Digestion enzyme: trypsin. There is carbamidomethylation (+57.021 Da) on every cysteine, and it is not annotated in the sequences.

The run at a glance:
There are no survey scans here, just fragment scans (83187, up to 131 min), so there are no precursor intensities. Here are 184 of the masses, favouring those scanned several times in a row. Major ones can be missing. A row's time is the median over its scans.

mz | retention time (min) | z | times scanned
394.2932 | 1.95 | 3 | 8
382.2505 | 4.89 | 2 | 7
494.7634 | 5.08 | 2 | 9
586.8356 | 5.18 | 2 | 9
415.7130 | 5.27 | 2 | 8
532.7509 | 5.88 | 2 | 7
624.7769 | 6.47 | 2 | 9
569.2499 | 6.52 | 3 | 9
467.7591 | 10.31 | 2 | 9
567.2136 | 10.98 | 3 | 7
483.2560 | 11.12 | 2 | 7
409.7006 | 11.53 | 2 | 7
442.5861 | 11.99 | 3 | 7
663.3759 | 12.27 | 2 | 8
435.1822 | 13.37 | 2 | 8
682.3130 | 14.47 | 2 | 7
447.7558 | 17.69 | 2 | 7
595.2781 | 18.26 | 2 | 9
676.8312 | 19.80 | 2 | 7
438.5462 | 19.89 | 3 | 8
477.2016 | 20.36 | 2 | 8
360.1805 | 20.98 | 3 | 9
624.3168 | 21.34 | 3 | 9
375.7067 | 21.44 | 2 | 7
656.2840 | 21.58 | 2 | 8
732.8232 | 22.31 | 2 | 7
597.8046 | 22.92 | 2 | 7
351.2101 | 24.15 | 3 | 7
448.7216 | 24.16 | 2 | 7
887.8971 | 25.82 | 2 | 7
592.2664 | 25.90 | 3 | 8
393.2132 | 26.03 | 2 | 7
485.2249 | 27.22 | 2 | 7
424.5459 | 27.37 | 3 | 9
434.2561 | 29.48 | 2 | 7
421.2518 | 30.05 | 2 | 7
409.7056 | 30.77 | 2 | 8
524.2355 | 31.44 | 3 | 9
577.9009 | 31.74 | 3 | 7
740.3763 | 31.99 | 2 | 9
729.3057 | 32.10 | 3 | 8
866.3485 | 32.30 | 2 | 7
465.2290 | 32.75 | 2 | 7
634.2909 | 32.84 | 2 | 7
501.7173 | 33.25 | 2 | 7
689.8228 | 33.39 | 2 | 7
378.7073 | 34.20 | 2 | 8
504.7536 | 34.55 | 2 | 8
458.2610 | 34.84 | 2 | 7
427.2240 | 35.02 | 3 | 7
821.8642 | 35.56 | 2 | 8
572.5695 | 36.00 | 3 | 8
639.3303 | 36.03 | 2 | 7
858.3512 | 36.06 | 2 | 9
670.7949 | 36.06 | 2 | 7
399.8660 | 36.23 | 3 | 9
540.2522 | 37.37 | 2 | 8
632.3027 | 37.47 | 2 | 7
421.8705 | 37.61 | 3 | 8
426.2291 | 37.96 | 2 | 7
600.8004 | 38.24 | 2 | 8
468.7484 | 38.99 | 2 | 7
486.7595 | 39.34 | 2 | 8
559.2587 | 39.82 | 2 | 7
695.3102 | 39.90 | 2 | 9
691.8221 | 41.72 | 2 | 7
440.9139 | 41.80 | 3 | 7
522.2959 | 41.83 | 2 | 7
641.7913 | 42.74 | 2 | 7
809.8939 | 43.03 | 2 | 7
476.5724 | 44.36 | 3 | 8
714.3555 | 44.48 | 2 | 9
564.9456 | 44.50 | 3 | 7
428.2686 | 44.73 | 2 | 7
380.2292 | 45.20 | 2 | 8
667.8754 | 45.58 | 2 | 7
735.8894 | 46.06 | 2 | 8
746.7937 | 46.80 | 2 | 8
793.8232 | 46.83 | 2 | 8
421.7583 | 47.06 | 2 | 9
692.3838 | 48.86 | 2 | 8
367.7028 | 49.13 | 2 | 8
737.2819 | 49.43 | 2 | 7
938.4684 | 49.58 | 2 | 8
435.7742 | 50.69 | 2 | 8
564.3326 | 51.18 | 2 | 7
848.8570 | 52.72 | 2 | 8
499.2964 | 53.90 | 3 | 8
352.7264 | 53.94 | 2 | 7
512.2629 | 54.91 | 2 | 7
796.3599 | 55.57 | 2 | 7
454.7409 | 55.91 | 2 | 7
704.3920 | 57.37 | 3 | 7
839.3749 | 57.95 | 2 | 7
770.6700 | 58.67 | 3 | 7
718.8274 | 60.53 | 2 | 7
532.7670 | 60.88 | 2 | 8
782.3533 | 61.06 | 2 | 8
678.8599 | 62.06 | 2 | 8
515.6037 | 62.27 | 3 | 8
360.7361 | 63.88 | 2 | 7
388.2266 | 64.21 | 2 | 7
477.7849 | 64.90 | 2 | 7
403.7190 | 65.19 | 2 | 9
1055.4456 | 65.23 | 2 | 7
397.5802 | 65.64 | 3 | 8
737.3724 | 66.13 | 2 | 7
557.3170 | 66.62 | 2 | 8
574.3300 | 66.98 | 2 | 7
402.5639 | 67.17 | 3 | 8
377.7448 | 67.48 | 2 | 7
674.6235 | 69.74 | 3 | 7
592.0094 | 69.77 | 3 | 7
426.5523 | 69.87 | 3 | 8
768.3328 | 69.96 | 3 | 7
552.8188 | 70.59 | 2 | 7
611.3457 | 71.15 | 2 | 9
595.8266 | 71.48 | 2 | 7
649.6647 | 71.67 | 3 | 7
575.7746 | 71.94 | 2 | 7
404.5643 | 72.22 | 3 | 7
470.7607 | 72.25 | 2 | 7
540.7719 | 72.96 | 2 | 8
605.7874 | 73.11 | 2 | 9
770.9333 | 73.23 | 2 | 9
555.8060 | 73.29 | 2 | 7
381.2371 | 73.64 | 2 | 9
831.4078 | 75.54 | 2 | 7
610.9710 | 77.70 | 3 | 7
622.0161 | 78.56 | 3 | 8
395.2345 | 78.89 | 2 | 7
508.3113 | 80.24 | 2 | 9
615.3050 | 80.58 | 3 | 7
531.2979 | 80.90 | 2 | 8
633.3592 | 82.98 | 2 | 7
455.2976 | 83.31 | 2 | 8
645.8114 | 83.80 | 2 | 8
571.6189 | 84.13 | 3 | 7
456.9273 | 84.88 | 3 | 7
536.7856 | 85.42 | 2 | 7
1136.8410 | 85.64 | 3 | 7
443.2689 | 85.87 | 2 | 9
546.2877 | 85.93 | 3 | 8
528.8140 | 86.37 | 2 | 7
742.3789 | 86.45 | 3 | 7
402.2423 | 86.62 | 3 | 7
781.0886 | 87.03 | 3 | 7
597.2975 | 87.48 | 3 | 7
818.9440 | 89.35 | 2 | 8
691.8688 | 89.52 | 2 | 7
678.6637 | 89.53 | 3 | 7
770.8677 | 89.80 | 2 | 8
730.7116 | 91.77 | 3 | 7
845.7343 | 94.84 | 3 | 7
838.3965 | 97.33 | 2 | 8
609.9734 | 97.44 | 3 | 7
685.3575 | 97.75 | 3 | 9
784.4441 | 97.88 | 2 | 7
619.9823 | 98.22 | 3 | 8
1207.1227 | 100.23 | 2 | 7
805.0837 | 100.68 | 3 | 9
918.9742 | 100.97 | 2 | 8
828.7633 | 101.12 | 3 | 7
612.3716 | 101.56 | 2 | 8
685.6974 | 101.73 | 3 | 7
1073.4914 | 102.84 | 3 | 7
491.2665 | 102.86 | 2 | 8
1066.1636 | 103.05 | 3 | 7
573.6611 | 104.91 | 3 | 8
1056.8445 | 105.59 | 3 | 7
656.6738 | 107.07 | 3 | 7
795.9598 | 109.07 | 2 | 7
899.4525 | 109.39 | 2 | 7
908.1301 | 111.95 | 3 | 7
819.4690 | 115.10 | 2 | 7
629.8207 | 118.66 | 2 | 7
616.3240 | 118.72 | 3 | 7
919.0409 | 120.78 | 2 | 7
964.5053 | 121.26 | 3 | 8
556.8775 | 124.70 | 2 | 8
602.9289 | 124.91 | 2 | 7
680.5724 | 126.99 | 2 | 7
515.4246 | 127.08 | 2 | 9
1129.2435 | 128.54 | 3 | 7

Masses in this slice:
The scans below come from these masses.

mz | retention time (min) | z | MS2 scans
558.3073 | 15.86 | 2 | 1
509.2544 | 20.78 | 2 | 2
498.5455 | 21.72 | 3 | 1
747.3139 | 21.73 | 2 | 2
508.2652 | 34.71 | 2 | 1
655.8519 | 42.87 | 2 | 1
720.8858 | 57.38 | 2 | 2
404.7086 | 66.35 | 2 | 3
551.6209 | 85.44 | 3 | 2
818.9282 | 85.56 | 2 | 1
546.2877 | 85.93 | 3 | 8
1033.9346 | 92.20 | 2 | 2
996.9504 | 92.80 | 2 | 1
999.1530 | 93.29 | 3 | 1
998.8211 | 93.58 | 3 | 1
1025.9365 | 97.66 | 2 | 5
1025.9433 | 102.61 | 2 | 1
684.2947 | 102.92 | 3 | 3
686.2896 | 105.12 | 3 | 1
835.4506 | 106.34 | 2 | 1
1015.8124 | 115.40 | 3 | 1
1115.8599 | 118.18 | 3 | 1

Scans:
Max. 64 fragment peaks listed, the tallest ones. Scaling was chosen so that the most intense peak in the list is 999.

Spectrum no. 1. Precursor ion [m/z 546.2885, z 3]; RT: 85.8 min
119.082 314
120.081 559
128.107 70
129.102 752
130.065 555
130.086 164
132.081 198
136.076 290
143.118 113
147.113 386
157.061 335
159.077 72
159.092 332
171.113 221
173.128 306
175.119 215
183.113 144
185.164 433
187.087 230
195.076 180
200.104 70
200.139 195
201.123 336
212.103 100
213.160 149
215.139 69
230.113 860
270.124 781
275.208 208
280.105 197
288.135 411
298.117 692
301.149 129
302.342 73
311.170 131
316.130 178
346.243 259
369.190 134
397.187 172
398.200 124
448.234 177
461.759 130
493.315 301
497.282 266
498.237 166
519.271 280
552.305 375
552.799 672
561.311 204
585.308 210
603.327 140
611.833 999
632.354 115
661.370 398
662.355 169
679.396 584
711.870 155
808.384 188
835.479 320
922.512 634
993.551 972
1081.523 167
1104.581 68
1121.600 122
Fragment annotation:
y(1) +K 147.113
y(2) +K 275.208
y(3) +A 346.243
y(4) +F 493.315
y(5) +W 679.396
y(7) +GV 835.479
y(8) +S 922.512
y(8) 2+ 461.759
y(9) +A 993.551
y(9) 2+ 497.282
y(10) +Q 1121.600
y(10) 2+ 561.311
y(11) 2+ +T 611.833
y(12) 2+ +V 661.370
b(2) +EW 316.130
y(1)-H2O 129.102
y(1)-NH3 130.086
y(5)-NH3 662.355
y(10)-NH3 1104.581
y(10)-H2O 2+ 552.305
y(10)-NH3 2+ 552.799
y(11)-NH3 2+ 603.327
b(2)-H2O 298.117
b(3)-H2O 397.187
b(4)-H2O 498.237
a(2) 288.135
int(AS) 159.077
int(VT-CO) 173.128
int(VT-H2O) 183.113
int(QA) 200.104
int(AK) 200.139
int(VT) 201.123
int(TQ-H2O) 212.103
int(TQ) 230.113
int(TQA) 301.149
immonium F 120.081
immonium W 159.092
Candidate: EWVTQASGVWFAKK
Confidence: high
Other candidates: none found

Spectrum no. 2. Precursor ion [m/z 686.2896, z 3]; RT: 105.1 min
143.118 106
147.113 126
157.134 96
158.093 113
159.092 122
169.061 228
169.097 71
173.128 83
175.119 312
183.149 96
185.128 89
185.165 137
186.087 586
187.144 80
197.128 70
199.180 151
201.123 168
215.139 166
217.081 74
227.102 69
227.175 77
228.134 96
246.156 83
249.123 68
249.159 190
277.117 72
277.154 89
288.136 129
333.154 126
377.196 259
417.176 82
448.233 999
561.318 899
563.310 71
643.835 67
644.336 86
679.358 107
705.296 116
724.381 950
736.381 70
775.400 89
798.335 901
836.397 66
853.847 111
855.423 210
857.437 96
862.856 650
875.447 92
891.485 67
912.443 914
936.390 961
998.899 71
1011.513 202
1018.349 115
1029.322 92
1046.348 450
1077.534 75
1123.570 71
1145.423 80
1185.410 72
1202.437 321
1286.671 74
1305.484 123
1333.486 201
Fragment annotation:
y(1) +R 175.119
y(2) +A 246.156
y(3) +M 377.196
y(4) +A 448.233
y(5) +L 561.318
y(6) +Y 724.381
y(7) +M 855.423
y(8) +G 912.443
y(9) +V 1011.513
y(12) 2+ +CSE(na) 705.296
y(14) 2+ +GE 798.335
y(15) 2+ +E 862.856
y(16) 2+ +F 936.390
b(2) +AN 186.087
b(3) +F 333.154
b(9) 1046.348
b(10) +V 1145.423
b(11) +G 1202.437
b(12) +M 1333.486
y(15)-H2O 2+ 853.847
b(2)-NH3 169.061
b(9)-NH3 1029.322
b(11)-NH3 1185.410
a(2) 158.093
a(9) 1018.349
a(12) 1305.484
int(LA-CO) 157.134
int(LA) 185.128
int(FE-CO) 249.123
int(YL-CO) 249.159
int(FE) 277.117
int(YL) 277.154
int(VGM) 288.136
Candidate: ANFEGECSEVGMYLAMAR with a sodium ion in place of a proton (+21.982 Da) (unlocalised)
Confidence: fairly high
Other candidates: none found

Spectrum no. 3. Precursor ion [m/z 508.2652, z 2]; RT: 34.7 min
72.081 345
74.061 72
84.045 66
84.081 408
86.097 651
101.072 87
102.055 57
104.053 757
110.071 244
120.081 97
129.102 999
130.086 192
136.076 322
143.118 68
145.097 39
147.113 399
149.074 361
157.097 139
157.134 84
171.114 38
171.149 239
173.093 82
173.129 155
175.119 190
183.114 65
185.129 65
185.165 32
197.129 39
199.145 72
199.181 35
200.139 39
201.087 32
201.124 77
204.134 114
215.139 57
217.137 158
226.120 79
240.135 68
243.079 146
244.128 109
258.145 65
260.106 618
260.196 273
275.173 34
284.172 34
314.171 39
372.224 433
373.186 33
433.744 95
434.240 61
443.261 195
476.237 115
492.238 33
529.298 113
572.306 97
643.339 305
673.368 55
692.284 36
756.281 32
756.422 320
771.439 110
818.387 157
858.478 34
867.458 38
Fragment annotation: no assignments
Candidate: unidentified

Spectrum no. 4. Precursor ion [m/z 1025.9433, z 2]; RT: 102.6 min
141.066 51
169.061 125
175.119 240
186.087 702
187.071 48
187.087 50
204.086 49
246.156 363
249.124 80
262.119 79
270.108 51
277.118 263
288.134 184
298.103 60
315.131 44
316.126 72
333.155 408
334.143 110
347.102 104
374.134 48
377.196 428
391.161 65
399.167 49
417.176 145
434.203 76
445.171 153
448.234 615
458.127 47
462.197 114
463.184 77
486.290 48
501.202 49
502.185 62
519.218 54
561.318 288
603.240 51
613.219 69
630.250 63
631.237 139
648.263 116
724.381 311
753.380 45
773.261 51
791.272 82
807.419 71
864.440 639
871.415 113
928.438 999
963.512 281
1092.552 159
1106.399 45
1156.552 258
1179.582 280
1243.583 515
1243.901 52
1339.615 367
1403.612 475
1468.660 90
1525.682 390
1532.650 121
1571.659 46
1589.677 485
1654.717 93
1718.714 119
Against scan 2, the neutral mass is about 5.97 Da lighter. Shared peaks include that scan's b(2), b(3), y(1), y(2), y(3), y(4), y(5) and y(6).
Fragment annotation:
y(1) +R 175.119
y(2) +A 246.156
y(3) +M 377.196
y(4) +A 448.234
y(5) +L 561.318
y(6) +Y 724.381
y(7) +M(ox) 871.415
y(8) +G 928.438
y(10) +EV 1156.552
y(11) +S 1243.583
y(12) +C 1403.612
y(13) +E 1532.650
y(14) +G 1589.677
y(15) +E 1718.714
b(2) +AN 186.087
b(3) +F 333.155
b(4) +E 462.197
b(5) +G 519.218
b(6) +E 648.263
y(7)-CH4SO 807.419
y(8)-CH4SO 864.440
y(9)-CH4SO 963.512
y(10)-CH4SO 1092.552
y(11)-CH4SO 1179.582
y(12)-CH4SO 1339.615
y(13)-CH4SO 1468.660
y(14)-CH4SO 1525.682
y(14)-H2O 1571.659
y(15)-CH4SO 1654.717
b(2)-NH3 169.061
b(3)-NH3 316.126
b(4)-NH3 445.171
b(6)-H2O 630.250
b(6)-NH3 631.237
b(7)-NH3 791.272
a(4) 434.203
int(EG) 187.071
int(FE-CO) 249.124
int(NF) 262.119
int(FE) 277.118
int(GEC) 347.102
int(NFE) 391.161
int(FEGE) 463.184
Candidate: ANFEGECSEVGM(ox)YLAMAR
Confidence: fairly high
Other candidates: none found

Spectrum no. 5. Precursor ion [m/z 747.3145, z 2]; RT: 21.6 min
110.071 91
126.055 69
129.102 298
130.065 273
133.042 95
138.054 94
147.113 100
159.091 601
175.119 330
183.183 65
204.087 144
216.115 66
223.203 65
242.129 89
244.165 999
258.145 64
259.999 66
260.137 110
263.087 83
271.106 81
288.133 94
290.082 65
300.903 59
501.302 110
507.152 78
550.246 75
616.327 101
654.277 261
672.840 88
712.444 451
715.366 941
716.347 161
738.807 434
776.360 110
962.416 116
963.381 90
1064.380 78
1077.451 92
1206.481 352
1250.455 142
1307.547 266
Fragment annotation:
y(1) +K 147.113
y(2) +P 244.165
y(4) +KE 501.302
y(5) +D 616.327
y(6) +C 776.360
y(8) +GE 962.416
y(9) +D 1077.451
y(10) +E 1206.481
y(11) +T 1307.547
y(11) 2+ 654.277
b(2) +WT 288.133
b(10) 1250.455
y(1)-H2O 129.102
a(2) 260.137
precursor-NH3 2+ 738.807
int(KE) 258.145
int(EC) 290.082
immonium C(cam) 133.042
immonium W 159.091
Candidate: WTEDGECDKEPK
Confidence: high
Other candidates: none found

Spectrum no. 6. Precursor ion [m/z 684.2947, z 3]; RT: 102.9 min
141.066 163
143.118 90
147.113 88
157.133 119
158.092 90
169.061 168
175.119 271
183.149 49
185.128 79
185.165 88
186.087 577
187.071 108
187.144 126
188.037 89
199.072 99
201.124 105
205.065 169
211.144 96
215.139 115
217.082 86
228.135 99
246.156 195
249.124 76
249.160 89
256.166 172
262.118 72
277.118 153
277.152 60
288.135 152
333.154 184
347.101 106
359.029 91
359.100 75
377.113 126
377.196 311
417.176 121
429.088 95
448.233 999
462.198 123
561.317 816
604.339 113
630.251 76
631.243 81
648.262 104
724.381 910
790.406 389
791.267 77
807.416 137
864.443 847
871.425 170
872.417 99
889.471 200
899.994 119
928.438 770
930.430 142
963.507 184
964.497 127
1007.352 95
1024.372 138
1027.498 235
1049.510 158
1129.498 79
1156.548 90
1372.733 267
The same neutral mass as scan 4, in a different charge state and at about the same time. Shared peaks include scan 4's y(1), y(2), y(3), y(4), y(5), y(6), y(8) and y(10).
Fragment annotation:
y(1) +R 175.119
y(2) +A 246.156
y(3) +M 377.196
y(4) +A 448.233
y(5) +L 561.317
y(6) +Y 724.381
y(8) +GM(ox) 928.438
y(9) +V 1027.498
y(10) +E 1156.548
b(2) +AN 186.087
b(3) +F 333.154
b(4) +E 462.198
b(6) +GE 648.262
b(9) +CSE 1024.372
y(7)-CH4SO 807.416
y(8)-CH4SO 864.443
y(9)-CH4SO 963.507
b(2)-NH3 169.061
b(6)-H2O 630.251
b(7)-NH3 791.267
a(2) 158.092
int(LA-CO) 157.133
int(LA) 185.128
int(EG) 187.071
int(SE-H2O) 199.072
int(GM(ox)) 205.065
int(SE) 217.082
int(FE-CO) 249.124
int(NF) 262.118
int(FE) 277.118
int(GEC) 347.101
int(ECS-H2O) 359.100
int(ECS) 377.113
Candidate: ANFEGECSEVGM(ox)YLAMAR
Confidence: high
Other candidates: none found

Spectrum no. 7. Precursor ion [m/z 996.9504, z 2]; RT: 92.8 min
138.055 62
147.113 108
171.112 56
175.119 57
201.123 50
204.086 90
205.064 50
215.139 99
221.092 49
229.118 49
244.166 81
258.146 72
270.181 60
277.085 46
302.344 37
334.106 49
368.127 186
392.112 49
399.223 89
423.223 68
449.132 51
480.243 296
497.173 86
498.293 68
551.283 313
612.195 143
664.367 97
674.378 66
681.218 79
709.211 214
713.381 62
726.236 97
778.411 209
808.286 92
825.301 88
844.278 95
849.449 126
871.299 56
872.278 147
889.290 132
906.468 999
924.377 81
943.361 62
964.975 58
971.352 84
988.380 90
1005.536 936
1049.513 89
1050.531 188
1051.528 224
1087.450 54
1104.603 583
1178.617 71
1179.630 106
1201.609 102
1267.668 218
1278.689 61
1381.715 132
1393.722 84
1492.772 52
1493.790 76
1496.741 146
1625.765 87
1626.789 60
Fragment annotation:
y(1) +K 147.113
y(3) +FE 423.223
y(4) +G 480.243
y(5) +A 551.283
y(6) +I 664.367
y(7) +N 778.411
y(8) +A 849.449
y(9) +G 906.468
y(10) +V 1005.536
y(11) +V 1104.603
y(12) +Y 1267.668
y(13) +N 1381.715
y(14) +D 1496.741
y(15) +E 1625.765
b(2) +YG 221.092
b(3) +M(ox) 368.127
b(4) +E 497.173
b(5) +D 612.195
b(6) +N 726.236
b(7) +Y 889.290
b(8) +V 988.380
b(9) +V 1087.450
y(2)-H2O 258.146
b(6)-NH3 709.211
b(7)-CH4SO 825.301
b(7)-H2O 871.299
b(7)-NH3 872.278
b(8)-CH4SO 924.377
b(8)-NH3 971.352
int(GM(ox)) 205.064
int(M(ox)E) 277.085
int(GM(ox)E) 334.106
int(M(ox)ED) 392.112
int(GM(ox)ED) 449.132
Candidate: YGM(ox)EDNYVVGANIAGFEK
Confidence: high
Other candidates: none found

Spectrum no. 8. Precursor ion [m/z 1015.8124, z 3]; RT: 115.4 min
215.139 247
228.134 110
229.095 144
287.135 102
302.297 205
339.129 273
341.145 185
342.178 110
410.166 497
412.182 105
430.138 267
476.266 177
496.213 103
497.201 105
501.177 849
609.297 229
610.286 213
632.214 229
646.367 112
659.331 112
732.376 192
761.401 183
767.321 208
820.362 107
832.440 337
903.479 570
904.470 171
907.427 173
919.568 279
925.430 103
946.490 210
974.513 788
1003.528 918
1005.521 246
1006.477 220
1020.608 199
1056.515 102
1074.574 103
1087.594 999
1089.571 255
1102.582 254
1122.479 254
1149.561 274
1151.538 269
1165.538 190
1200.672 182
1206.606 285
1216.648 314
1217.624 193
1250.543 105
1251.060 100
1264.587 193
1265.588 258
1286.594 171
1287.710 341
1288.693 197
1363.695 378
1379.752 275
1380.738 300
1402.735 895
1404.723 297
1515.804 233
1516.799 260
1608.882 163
Fragment annotation:
y(6) 732.376
y(9) +GTI 1003.528
y(10) +V 1102.582
y(11) +N 1216.648
y(12) +F 1363.695
b(10) 1122.479
Candidate: AIVDGEMDQYPENAFFNVGTIEDVIEK picked at isotope +2
Confidence: low
Other candidates: AIVDGEMDQYPEN(deam)AFFNVGTIEDVIEK picked at isotope +1, very low
Deamidation and a 13C precursor both add about 1 Da.

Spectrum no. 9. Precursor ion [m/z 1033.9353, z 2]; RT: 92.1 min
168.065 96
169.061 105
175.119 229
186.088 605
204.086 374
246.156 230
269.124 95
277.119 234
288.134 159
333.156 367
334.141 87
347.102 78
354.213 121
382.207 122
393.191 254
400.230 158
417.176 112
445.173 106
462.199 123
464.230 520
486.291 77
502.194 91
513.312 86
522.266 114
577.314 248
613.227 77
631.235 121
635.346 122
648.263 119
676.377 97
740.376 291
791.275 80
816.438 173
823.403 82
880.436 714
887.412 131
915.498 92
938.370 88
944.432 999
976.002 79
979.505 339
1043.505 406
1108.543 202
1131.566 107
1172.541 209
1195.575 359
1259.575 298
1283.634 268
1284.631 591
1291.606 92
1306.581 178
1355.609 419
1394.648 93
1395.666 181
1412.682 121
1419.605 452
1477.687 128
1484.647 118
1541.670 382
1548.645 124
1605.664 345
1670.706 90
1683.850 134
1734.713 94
Compared with scan 4, the neutral mass is about 15.98 Da heavier. Recurring here: scan 4's b(2), b(3), b(4), b(6), y(1) and y(2). Shifted by that mass: that scan's y(4) to 464.230, y(5) to 577.314, y(6) to 740.376, y(7) to 887.412, y(8) to 944.432.
Fragment annotation:
y(1) +R 175.119
y(2) +A 246.156
y(3) +M(ox) 393.191
y(4) +A 464.230
y(5) +L 577.314
y(6) +Y 740.376
y(7) +M(ox) 887.412
y(8) +G 944.432
y(9) +V 1043.505
y(10) +E 1172.541
y(11) +S 1259.575
y(12) +C 1419.605
y(13) +E 1548.645
y(14) +G 1605.664
y(15) +E 1734.713
b(2) +AN 186.088
b(3) +F 333.156
b(4) +E 462.199
b(6) +GE 648.263
y(4)-CH4SO 400.230
y(5)-CH4SO 513.312
y(6)-CH4SO 676.377
y(8)-CH4SO 880.436
y(9)-CH4SO 979.505
y(10)-CH4SO 1108.543
y(11)-CH4SO 1195.575
y(12)-CH4SO 1355.609
y(13)-CH4SO 1484.647
y(14)-CH4SO 1541.670
y(15)-CH4SO 1670.706
b(2)-NH3 169.061
b(4)-NH3 445.173
b(5)-NH3 502.194
b(6)-NH3 631.235
int(FE) 277.119
int(FEG) 334.141
int(GEC) 347.102
Candidate: ANFEGECSEVGM(ox)YLAM(ox)AR
Confidence: high
Other candidates: none found

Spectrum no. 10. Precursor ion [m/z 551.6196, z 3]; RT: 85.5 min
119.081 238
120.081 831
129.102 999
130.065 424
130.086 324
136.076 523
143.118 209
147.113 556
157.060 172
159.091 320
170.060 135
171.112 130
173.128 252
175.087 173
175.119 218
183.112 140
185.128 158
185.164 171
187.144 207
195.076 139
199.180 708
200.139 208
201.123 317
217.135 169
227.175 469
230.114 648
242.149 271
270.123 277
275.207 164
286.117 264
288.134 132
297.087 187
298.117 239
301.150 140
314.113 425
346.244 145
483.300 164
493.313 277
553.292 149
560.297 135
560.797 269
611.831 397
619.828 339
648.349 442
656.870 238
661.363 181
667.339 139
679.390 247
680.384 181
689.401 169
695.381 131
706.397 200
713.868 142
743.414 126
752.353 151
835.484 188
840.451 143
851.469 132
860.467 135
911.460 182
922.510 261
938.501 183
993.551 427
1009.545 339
Relative to scan 1, this peptide measures about 15.99 Da heavier. The peaks in common include scan 1's y(3), y(4), y(5), y(7), y(8), y(9), y(11) 2+ and y(12) 2+.
Fragment annotation:
y(1) +K 147.113
y(2) +K 275.207
y(3) +A 346.244
y(4) +F 493.313
y(5) +W 679.390
y(7) +GV 835.484
y(8) +S 922.510
y(9) +A 993.551
y(11) 2+ +TQ 611.831
y(12) 2+ +V 661.363
y(1)-H2O 129.102
y(1)-NH3 130.086
b(2)-H2O 314.113
int(TQA) 301.150
immonium F 120.081
immonium W 159.091
Candidate: EW(ox)VTQASGVWFAKK
Confidence: medium
Other candidates: none found

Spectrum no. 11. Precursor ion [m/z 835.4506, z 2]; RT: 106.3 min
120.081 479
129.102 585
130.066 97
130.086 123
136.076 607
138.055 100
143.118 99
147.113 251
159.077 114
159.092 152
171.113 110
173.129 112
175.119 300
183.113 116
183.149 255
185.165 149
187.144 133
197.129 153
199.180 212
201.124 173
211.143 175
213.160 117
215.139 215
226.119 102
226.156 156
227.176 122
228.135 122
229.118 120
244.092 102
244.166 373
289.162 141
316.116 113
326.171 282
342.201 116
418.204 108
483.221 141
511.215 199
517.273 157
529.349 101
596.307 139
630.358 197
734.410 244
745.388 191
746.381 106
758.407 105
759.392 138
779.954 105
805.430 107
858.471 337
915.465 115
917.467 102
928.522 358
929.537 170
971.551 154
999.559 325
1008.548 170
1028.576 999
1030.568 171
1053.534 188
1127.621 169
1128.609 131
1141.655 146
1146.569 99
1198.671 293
Fragment annotation: no assignments
Candidate: no peptide assigned

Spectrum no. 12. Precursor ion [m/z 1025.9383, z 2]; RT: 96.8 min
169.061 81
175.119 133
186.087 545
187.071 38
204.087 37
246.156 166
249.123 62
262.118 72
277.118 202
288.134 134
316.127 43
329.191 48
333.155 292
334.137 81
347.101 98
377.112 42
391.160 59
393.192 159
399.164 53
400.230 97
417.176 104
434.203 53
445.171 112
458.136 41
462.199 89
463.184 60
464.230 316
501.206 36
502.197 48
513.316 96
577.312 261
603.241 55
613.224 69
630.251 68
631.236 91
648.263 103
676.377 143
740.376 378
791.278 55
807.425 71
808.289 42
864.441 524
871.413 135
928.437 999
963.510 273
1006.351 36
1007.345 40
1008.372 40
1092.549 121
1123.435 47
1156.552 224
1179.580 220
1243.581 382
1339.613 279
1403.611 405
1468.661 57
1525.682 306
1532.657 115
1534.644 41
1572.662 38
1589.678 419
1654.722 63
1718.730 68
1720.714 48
The same neutral mass as scan 6, in a different charge state, but 6 min earlier. A modification may sit on another residue here, which would move the fragments between the two sites. Shared peaks include that scan's b(2), b(3), b(4), b(6), y(1), y(2), y(8) and y(10).
Fragment annotation:
y(1) +R 175.119
y(2) +A 246.156
y(3) +M(ox) 393.192
y(4) +A 464.230
y(5) +L 577.312
y(6) +Y 740.376
y(7) +M 871.413
y(8) +G 928.437
y(10) +EV 1156.552
y(11) +S 1243.581
y(12) +C 1403.611
y(13) +E 1532.657
y(14) +G 1589.678
y(15) +E 1718.730
b(2) +AN 186.087
b(3) +F 333.155
b(4) +E 462.199
b(6) +GE 648.263
b(7) +C 808.289
b(10) +SEV 1123.435
y(3)-CH4SO 329.191
y(4)-CH4SO 400.230
y(5)-CH4SO 513.316
y(6)-CH4SO 676.377
y(8)-CH4SO 864.441
y(9)-CH4SO 963.510
y(10)-CH4SO 1092.549
y(11)-CH4SO 1179.580
y(12)-CH4SO 1339.613
y(13)-CH4SO 1468.661
y(14)-CH4SO 1525.682
y(14)-NH3 1572.662
y(15)-CH4SO 1654.722
b(2)-NH3 169.061
b(3)-NH3 316.127
b(4)-NH3 445.171
b(5)-H2O 501.206
b(5)-NH3 502.197
b(6)-H2O 630.251
b(6)-NH3 631.236
b(9)-H2O 1006.351
b(9)-NH3 1007.345
a(4) 434.203
int(EG) 187.071
int(FE-CO) 249.123
int(NF) 262.118
int(FE) 277.118
int(FEG) 334.137
int(GEC) 347.101
int(ECS) 377.112
int(NFE) 391.160
int(FEGE) 463.184
Candidate: ANFEGECSEVGMYLAM(ox)AR
Confidence: high
Other candidates: none found

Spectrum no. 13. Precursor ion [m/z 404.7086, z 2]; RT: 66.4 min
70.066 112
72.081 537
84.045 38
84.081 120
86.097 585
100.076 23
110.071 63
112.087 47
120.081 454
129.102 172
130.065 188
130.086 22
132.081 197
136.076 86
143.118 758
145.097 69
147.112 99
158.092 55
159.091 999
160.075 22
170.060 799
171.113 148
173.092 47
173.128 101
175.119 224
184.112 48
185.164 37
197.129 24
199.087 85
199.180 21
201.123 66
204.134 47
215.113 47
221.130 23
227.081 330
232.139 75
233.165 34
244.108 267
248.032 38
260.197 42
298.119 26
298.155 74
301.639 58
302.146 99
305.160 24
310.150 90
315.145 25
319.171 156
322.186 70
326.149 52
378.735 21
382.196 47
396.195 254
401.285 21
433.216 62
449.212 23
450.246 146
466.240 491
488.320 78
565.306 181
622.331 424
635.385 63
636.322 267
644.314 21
Fragment annotation:
y(1) +R 175.119
y(2) +G 232.139
y(3) +S 319.171
y(4) +F 466.240
y(5) +V 565.306
y(6) +G 622.331
b(2) +WG 244.108
y(1)-NH3 158.092
y(2)-NH3 215.113
y(3)-NH3 302.146
y(4)-NH3 449.212
precursor-NH3 2+ 396.195
immonium V 72.081
immonium R-NH3 112.087
immonium F 120.081
immonium W 159.091
Candidate: WGVFSGR
Confidence: high
Other candidates: none found

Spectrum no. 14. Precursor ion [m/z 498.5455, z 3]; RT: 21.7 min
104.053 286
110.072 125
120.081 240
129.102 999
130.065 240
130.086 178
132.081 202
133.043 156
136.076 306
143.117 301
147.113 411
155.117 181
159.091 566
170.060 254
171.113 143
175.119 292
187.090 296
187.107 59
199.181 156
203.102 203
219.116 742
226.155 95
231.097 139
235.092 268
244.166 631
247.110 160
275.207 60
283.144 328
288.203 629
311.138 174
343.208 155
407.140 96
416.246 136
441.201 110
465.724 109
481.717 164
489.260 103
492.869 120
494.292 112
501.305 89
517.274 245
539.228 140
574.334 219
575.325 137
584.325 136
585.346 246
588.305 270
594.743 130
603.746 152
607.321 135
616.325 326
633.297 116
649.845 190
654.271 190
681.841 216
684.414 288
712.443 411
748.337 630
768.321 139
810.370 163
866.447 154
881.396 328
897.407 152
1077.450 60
Same neutral mass as scan 5, at another charge and at about the same time. Recurring here: that scan's y(1), y(2), y(4), y(5), y(9) and y(11) 2+.
Fragment annotation:
y(1) +K 147.113
y(2) +P 244.166
y(3) 2+ +E 187.107
y(4) +K 501.305
y(5) +D 616.325
y(8) 2+ +GEC 481.717
y(9) +D 1077.450
y(9) 2+ 539.228
y(10) 2+ +E 603.746
y(11) 2+ +T 654.271
y(1)-H2O 129.102
y(1)-NH3 130.086
y(2)-H2O 226.155
y(10)-H2O 2+ 594.743
precursor-NH3 3+ 492.869
immonium C(cam) 133.043
immonium W 159.091
Candidate: WTEDGECDKEPK
Confidence: high
Other candidates: none found

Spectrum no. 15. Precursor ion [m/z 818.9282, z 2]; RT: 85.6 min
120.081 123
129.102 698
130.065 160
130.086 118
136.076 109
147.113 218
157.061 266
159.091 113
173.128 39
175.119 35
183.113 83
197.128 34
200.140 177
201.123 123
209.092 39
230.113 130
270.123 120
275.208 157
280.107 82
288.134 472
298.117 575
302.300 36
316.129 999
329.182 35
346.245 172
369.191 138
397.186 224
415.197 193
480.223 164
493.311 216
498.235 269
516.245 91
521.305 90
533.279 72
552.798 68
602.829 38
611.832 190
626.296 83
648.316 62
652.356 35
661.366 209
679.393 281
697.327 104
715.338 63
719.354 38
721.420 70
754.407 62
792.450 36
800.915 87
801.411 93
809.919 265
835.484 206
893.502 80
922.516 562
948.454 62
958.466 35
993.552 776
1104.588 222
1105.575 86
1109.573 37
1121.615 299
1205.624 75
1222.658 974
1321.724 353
Same neutral mass as scan 1, in a different charge state and at about the same time. Shared peaks include that scan's y(4), y(5), y(7), y(8), y(9), y(10), y(11) 2+ and y(12) 2+.
Fragment annotation:
y(1) +K 147.113
y(2) +K 275.208
y(3) +A 346.245
y(4) +F 493.311
y(5) +W 679.393
y(7) +GV 835.484
y(8) +S 922.516
y(9) +A 993.552
y(10) +Q 1121.615
y(11) +T 1222.658
y(11) 2+ 611.832
y(12) +V 1321.724
y(12) 2+ 661.366
y(13) 2+ +W 754.407
b(2) +EW 316.129
b(3) +V 415.197
b(4) +T 516.245
b(6) +QA 715.338
b(9) +SGV 958.466
y(1)-H2O 129.102
y(1)-NH3 130.086
y(10)-NH3 1104.588
y(10)-NH3 2+ 552.798
y(11)-NH3 1205.624
y(11)-H2O 2+ 602.829
y(12)-H2O 2+ 652.356
b(2)-H2O 298.117
b(3)-H2O 397.186
b(4)-H2O 498.235
b(5)-H2O 626.296
b(6)-H2O 697.327
a(2) 288.134
precursor-H2O 2+ 809.919
int(VT-CO) 173.128
int(VT-H2O) 183.113
int(AK) 200.140
int(VT) 201.123
int(TQ) 230.113
int(VTQ) 329.182
immonium F 120.081
immonium W 159.091
Candidate: EWVTQASGVWFAKK
Confidence: high
Other candidates: none found

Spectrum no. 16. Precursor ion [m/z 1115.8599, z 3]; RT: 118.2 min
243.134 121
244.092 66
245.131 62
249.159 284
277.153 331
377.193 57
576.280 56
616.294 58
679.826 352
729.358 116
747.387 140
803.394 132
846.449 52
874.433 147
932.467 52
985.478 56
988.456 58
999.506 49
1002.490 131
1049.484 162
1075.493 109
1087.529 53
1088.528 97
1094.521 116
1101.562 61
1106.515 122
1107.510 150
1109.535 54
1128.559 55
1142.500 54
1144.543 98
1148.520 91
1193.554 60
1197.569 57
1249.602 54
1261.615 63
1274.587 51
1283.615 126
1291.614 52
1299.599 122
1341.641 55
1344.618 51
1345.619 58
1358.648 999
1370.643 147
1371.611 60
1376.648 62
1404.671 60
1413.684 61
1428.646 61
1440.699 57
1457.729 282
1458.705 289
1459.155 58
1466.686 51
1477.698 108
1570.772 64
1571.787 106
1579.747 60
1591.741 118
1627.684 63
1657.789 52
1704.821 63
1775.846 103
Fragment annotation:
y(4) 576.280
y(7) +GAV 803.394
y(8) +A 874.433
y(9) +Q 1002.490
y(10) +V 1101.562
y(11) +C 1261.615
y(12) +P 1358.648
y(12) 2+ 679.826
y(13) +V 1457.729
y(13) 2+ 729.358
y(14) +I 1570.772
y(22) 2+ 1299.599
b(2) +LY 277.153
b(6) 747.387
b(7) +V 846.449
b(13) 1627.684
y(9)-NH3 985.478
y(12)-NH3 1341.641
y(13)-NH3 1440.699
b(5)-H2O 616.294
a(2) 249.159
precursor-H2O 3+ 1109.535
int(IE) 243.134
y(14) isotope 1571.787
Candidate: LYIEDIVDEFCDDFIVPCVQAGAVYEHK picked at isotope +1
Confidence: fairly high
Other candidates: none found

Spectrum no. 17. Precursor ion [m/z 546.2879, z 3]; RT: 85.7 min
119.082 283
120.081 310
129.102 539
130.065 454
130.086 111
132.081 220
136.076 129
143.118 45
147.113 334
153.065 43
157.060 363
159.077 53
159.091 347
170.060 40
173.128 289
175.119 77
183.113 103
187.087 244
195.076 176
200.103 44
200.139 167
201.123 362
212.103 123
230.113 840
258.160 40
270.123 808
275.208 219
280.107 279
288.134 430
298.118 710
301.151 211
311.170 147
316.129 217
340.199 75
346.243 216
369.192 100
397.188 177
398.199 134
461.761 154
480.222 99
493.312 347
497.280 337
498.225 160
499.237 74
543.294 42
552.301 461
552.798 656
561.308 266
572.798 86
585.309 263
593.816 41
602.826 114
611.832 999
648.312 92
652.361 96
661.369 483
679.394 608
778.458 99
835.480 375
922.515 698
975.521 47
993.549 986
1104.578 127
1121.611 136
Same neutral mass as scan 15, at another charge and at about the same time. The peaks in common include that scan's y(4), y(5), y(7), y(8), y(9), y(10), y(11) 2+ and y(12) 2+.
Fragment annotation:
y(1) +K 147.113
y(2) +K 275.208
y(3) +A 346.243
y(4) +F 493.312
y(5) +W 679.394
y(5) 2+ 340.199
y(6) +V 778.458
y(7) +G 835.480
y(8) +S 922.515
y(8) 2+ 461.761
y(9) +A 993.549
y(9) 2+ 497.280
y(10) +Q 1121.611
y(10) 2+ 561.308
y(11) 2+ +T 611.832
y(12) 2+ +V 661.369
b(2) +EW 316.129
y(1)-H2O 129.102
y(1)-NH3 130.086
y(10)-NH3 1104.578
y(10)-H2O 2+ 552.301
y(10)-NH3 2+ 552.798
y(11)-H2O 2+ 602.826
y(12)-H2O 2+ 652.361
b(2)-H2O 298.118
b(3)-H2O 397.188
a(2) 288.134
int(AS) 159.077
int(VT-CO) 173.128
int(VT-H2O) 183.113
int(QA) 200.103
int(AK) 200.139
int(VT) 201.123
int(TQ-H2O) 212.103
int(TQ) 230.113
int(TQA) 301.151
immonium F 120.081
immonium W 159.091
Candidate: EWVTQASGVWFAKK
Confidence: high
Other candidates: none found

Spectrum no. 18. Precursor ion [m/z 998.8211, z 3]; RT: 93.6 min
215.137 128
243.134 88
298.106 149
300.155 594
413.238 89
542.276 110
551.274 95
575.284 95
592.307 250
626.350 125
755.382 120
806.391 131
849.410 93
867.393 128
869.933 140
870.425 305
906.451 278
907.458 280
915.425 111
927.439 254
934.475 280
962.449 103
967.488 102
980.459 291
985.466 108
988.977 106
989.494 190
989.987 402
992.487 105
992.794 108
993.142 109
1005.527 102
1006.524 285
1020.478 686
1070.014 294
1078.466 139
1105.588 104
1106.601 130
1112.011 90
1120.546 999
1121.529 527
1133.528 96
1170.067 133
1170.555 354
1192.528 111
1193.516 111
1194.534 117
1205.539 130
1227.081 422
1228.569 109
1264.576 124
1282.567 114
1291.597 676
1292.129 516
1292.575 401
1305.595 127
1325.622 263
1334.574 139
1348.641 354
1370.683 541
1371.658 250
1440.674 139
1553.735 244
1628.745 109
Fragment annotation:
y(7) 806.391
y(11) 1325.622
y(12) +D 1440.674
y(13) +I 1553.735
y(15) 2+ +GK 869.933
y(16) 2+ +D 927.439
y(18) 2+ +AD 1020.478
y(19) 2+ +V 1070.014
y(20) 2+ +T 1120.546
y(21) 2+ +V 1170.067
y(22) 2+ +N 1227.081
y(23) 2+ +E 1291.597
b(3) +DAL 300.155
b(4) +L 413.238
b(5) +E 542.276
b(7) +NV 755.382
y(20)-NH3 2+ 1112.011
precursor-NH3 3+ 993.142
Candidate: DALLENVTVADDGKIDFEDKSVTENTR
Confidence: high
Other candidates: none found

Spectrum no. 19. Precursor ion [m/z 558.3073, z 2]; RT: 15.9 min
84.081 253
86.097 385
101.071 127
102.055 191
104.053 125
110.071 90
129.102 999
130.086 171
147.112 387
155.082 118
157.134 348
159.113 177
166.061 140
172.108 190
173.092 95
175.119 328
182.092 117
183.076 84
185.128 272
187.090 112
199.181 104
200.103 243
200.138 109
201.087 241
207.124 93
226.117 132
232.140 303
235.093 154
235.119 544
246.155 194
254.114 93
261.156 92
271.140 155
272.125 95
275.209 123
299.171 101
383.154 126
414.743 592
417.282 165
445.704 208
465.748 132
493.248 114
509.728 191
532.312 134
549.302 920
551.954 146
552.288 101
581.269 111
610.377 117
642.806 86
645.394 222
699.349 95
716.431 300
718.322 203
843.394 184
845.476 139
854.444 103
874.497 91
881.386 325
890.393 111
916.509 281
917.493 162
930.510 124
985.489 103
Fragment annotation:
y(1) +K 147.112
y(2) +K 275.209
y(4) +AA 417.282
y(5) +D 532.312
y(6) +L 645.394
y(7) +A 716.431
y(8) +E 845.476
y(9) +A 916.509
b(2) +QA 200.103
b(3) +A 271.140
y(1)-H2O 129.102
y(1)-NH3 130.086
b(2)-H2O 182.092
b(2)-NH3 183.076
b(3)-NH3 254.114
b(4)-NH3 383.154
a(1) 101.071
a(2) 172.108
precursor-H2O 2+ 549.302
int(AAE) 272.125
immonium K-NH3 84.081
immonium L/I 86.097
immonium E 102.055
Candidate: QAAEALDAAKK
Confidence: high
Other candidates: none found

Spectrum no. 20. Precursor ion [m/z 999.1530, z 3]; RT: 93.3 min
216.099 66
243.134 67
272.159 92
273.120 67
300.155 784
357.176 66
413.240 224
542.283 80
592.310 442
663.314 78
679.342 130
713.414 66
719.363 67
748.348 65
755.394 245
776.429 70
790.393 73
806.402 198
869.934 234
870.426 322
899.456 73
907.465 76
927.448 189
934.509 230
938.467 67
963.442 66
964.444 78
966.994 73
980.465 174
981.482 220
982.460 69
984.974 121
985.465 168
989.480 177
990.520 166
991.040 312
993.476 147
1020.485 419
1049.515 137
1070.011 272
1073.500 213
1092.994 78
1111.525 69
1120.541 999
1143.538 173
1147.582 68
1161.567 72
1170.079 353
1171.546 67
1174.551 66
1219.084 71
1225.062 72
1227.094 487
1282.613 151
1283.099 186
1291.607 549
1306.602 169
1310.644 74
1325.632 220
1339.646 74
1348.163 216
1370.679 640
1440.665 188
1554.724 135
Fragment annotation:
y(6) 719.363
y(7) +S 806.402
y(8) +K 934.509
y(9) +D 1049.515
y(11) +FE 1325.632
y(11) 2+ 663.314
y(12) +D 1440.665
y(15) 2+ +GKI 869.934
y(16) 2+ +D 927.448
y(17) 2+ +D 984.974
y(18) 2+ +A 1020.485
y(19) 2+ +V 1070.011
y(20) 2+ +T 1120.541
y(21) 2+ +V 1170.079
y(22) 2+ +N 1227.094
y(23) 2+ +E 1291.607
y(24) 2+ +L 1348.163
b(3) +DAL 300.155
b(4) +L 413.240
b(5) +E 542.283
b(7) +NV 755.394
y(20)-H2O 2+ 1111.525
y(21)-NH3 2+ 1161.567
y(23)-H2O 2+ 1282.613
y(23)-NH3 2+ 1283.099
y(24)-NH3 2+ 1339.646
a(3) 272.159
int(NT) 216.099
int(LE) 243.134
int(LEN) 357.176
Candidate: DALLENVTVADDGKIDFEDKSVTENTR picked at isotope +1
Confidence: high
Other candidates: none found

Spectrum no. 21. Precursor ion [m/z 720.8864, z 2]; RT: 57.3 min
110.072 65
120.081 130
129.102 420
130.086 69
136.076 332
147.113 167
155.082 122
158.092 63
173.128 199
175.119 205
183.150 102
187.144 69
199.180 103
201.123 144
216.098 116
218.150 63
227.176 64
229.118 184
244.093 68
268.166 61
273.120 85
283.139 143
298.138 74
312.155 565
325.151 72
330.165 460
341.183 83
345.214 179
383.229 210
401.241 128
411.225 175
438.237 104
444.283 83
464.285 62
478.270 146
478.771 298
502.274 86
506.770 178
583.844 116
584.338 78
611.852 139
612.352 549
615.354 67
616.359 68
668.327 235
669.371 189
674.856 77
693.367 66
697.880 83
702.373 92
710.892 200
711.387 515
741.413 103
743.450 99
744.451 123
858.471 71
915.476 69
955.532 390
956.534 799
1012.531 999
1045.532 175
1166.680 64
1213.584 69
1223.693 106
Fragment annotation:
y(1) +K 147.113
y(3) +PT 345.214
y(4) +V 444.283
y(7) +PAE 741.413
y(9) +SS 915.476
y(10) +P 1012.531
y(10) 2+ 506.770
b(2) +LD 229.118
b(3) +T 330.165
y(1)-H2O 129.102
y(1)-NH3 130.086
b(3)-H2O 312.155
b(4)-H2O 411.225
a(2) 201.123
int(PAE) 298.138
Candidate: LDTVPSSPAEVPTK
Confidence: fairly high
Other candidates: none found

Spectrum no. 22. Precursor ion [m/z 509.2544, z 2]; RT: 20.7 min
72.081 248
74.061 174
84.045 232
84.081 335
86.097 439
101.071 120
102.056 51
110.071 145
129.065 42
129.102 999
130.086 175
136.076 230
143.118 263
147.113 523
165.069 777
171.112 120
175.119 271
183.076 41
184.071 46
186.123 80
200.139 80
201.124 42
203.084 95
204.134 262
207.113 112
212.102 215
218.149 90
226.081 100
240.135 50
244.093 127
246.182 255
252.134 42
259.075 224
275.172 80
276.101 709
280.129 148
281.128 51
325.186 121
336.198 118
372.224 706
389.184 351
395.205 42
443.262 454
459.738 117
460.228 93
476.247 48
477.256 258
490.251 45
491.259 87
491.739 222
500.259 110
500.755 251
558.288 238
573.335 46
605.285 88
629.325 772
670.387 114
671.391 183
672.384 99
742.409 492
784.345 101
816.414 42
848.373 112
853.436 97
Fragment annotation:
y(1) +K 147.113
y(2) +G 204.134
y(3) +A 275.172
y(4) +P 372.224
y(5) +A 443.262
y(6) +D 558.288
y(7) +A 629.325
y(8) +I 742.409
b(2) +M(ox)Q 276.101
b(3) +I 389.184
y(1)-H2O 129.102
y(1)-NH3 130.086
y(2)-H2O 186.123
y(9)-NH3 853.436
b(2)-CH4SO 212.102
b(2)-NH3 259.075
b(3)-CH4SO 325.186
precursor-CH4SO 2+ 477.256
int(AG) 129.065
int(APA) 240.135
immonium Q-NH3 84.045
immonium K-NH3 84.081
immonium L/I 86.097
immonium Q 101.071
Candidate: M(ox)QIADAPAGK
Confidence: high
Other candidates: none found

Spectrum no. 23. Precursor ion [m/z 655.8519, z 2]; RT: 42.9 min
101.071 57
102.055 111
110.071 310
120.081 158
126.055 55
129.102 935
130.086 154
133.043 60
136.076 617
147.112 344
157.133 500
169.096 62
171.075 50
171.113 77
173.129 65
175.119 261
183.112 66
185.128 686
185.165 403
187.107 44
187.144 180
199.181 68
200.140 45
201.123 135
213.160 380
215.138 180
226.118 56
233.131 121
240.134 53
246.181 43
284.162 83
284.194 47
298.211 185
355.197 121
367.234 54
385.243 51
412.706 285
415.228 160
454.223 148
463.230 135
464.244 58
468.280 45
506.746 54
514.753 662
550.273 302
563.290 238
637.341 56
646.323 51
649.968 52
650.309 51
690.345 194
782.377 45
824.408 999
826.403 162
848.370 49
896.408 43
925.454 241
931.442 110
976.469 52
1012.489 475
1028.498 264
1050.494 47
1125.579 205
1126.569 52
Fragment annotation:
y(1) +R 175.119
y(6) 824.408
y(6) 2+ 412.706
y(7) +T 925.454
y(7) 2+ 463.230
y(8) +S 1012.489
y(8) 2+ 506.746
y(9) +L 1125.579
y(9) 2+ 563.290
b(2) +AL 185.128
b(3) +L 298.211
b(4) +S 385.243
y(7)-H2O 2+ 454.223
b(4)-H2O 367.234
b(5)-H2O 468.280
a(2) 157.133
int(LS-CO) 173.129
int(LS-H2O) 183.112
int(LS) 201.123
immonium C(cam) 133.043
immonium Y 136.076
Candidate: ALLSTPYTCKR picked at isotope +1
Confidence: high
Other candidates: none found

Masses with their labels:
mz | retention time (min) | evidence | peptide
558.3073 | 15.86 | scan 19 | QAAEALDAAKK
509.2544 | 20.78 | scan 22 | M(ox)QIADAPAGK
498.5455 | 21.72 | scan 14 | WTEDGECDKEPK
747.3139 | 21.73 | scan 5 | WTEDGECDKEPK
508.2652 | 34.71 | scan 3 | not assigned
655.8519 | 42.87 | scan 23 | ALLSTPYTCKR picked at isotope +1
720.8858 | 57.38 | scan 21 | LDTVPSSPAEVPTK
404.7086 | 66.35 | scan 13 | WGVFSGR
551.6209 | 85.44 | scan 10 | EW(ox)VTQASGVWFAKK (uncertain)
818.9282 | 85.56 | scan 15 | EWVTQASGVWFAKK
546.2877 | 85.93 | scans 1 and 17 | EWVTQASGVWFAKK
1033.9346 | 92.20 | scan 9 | ANFEGECSEVGM(ox)YLAM(ox)AR
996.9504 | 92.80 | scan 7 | YGM(ox)EDNYVVGANIAGFEK
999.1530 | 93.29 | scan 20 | DALLENVTVADDGKIDFEDKSVTENTR picked at isotope +1
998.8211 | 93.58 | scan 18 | DALLENVTVADDGKIDFEDKSVTENTR
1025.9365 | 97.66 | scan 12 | ANFEGECSEVGMYLAM(ox)AR
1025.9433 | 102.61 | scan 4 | ANFEGECSEVGM(ox)YLAMAR
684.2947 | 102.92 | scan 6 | ANFEGECSEVGM(ox)YLAMAR
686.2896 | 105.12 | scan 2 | ANFEGECSEVGMYLAMAR with a sodium ion in place of a proton (+21.982 Da) (unlocalised)
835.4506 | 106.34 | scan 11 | not assigned
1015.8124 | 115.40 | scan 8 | AIVDGEMDQYPENAFFNVGTIEDVIEK picked at isotope +2 (only a guess)
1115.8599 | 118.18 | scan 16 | LYIEDIVDEFCDDFIVPCVQAGAVYEHK picked at isotope +1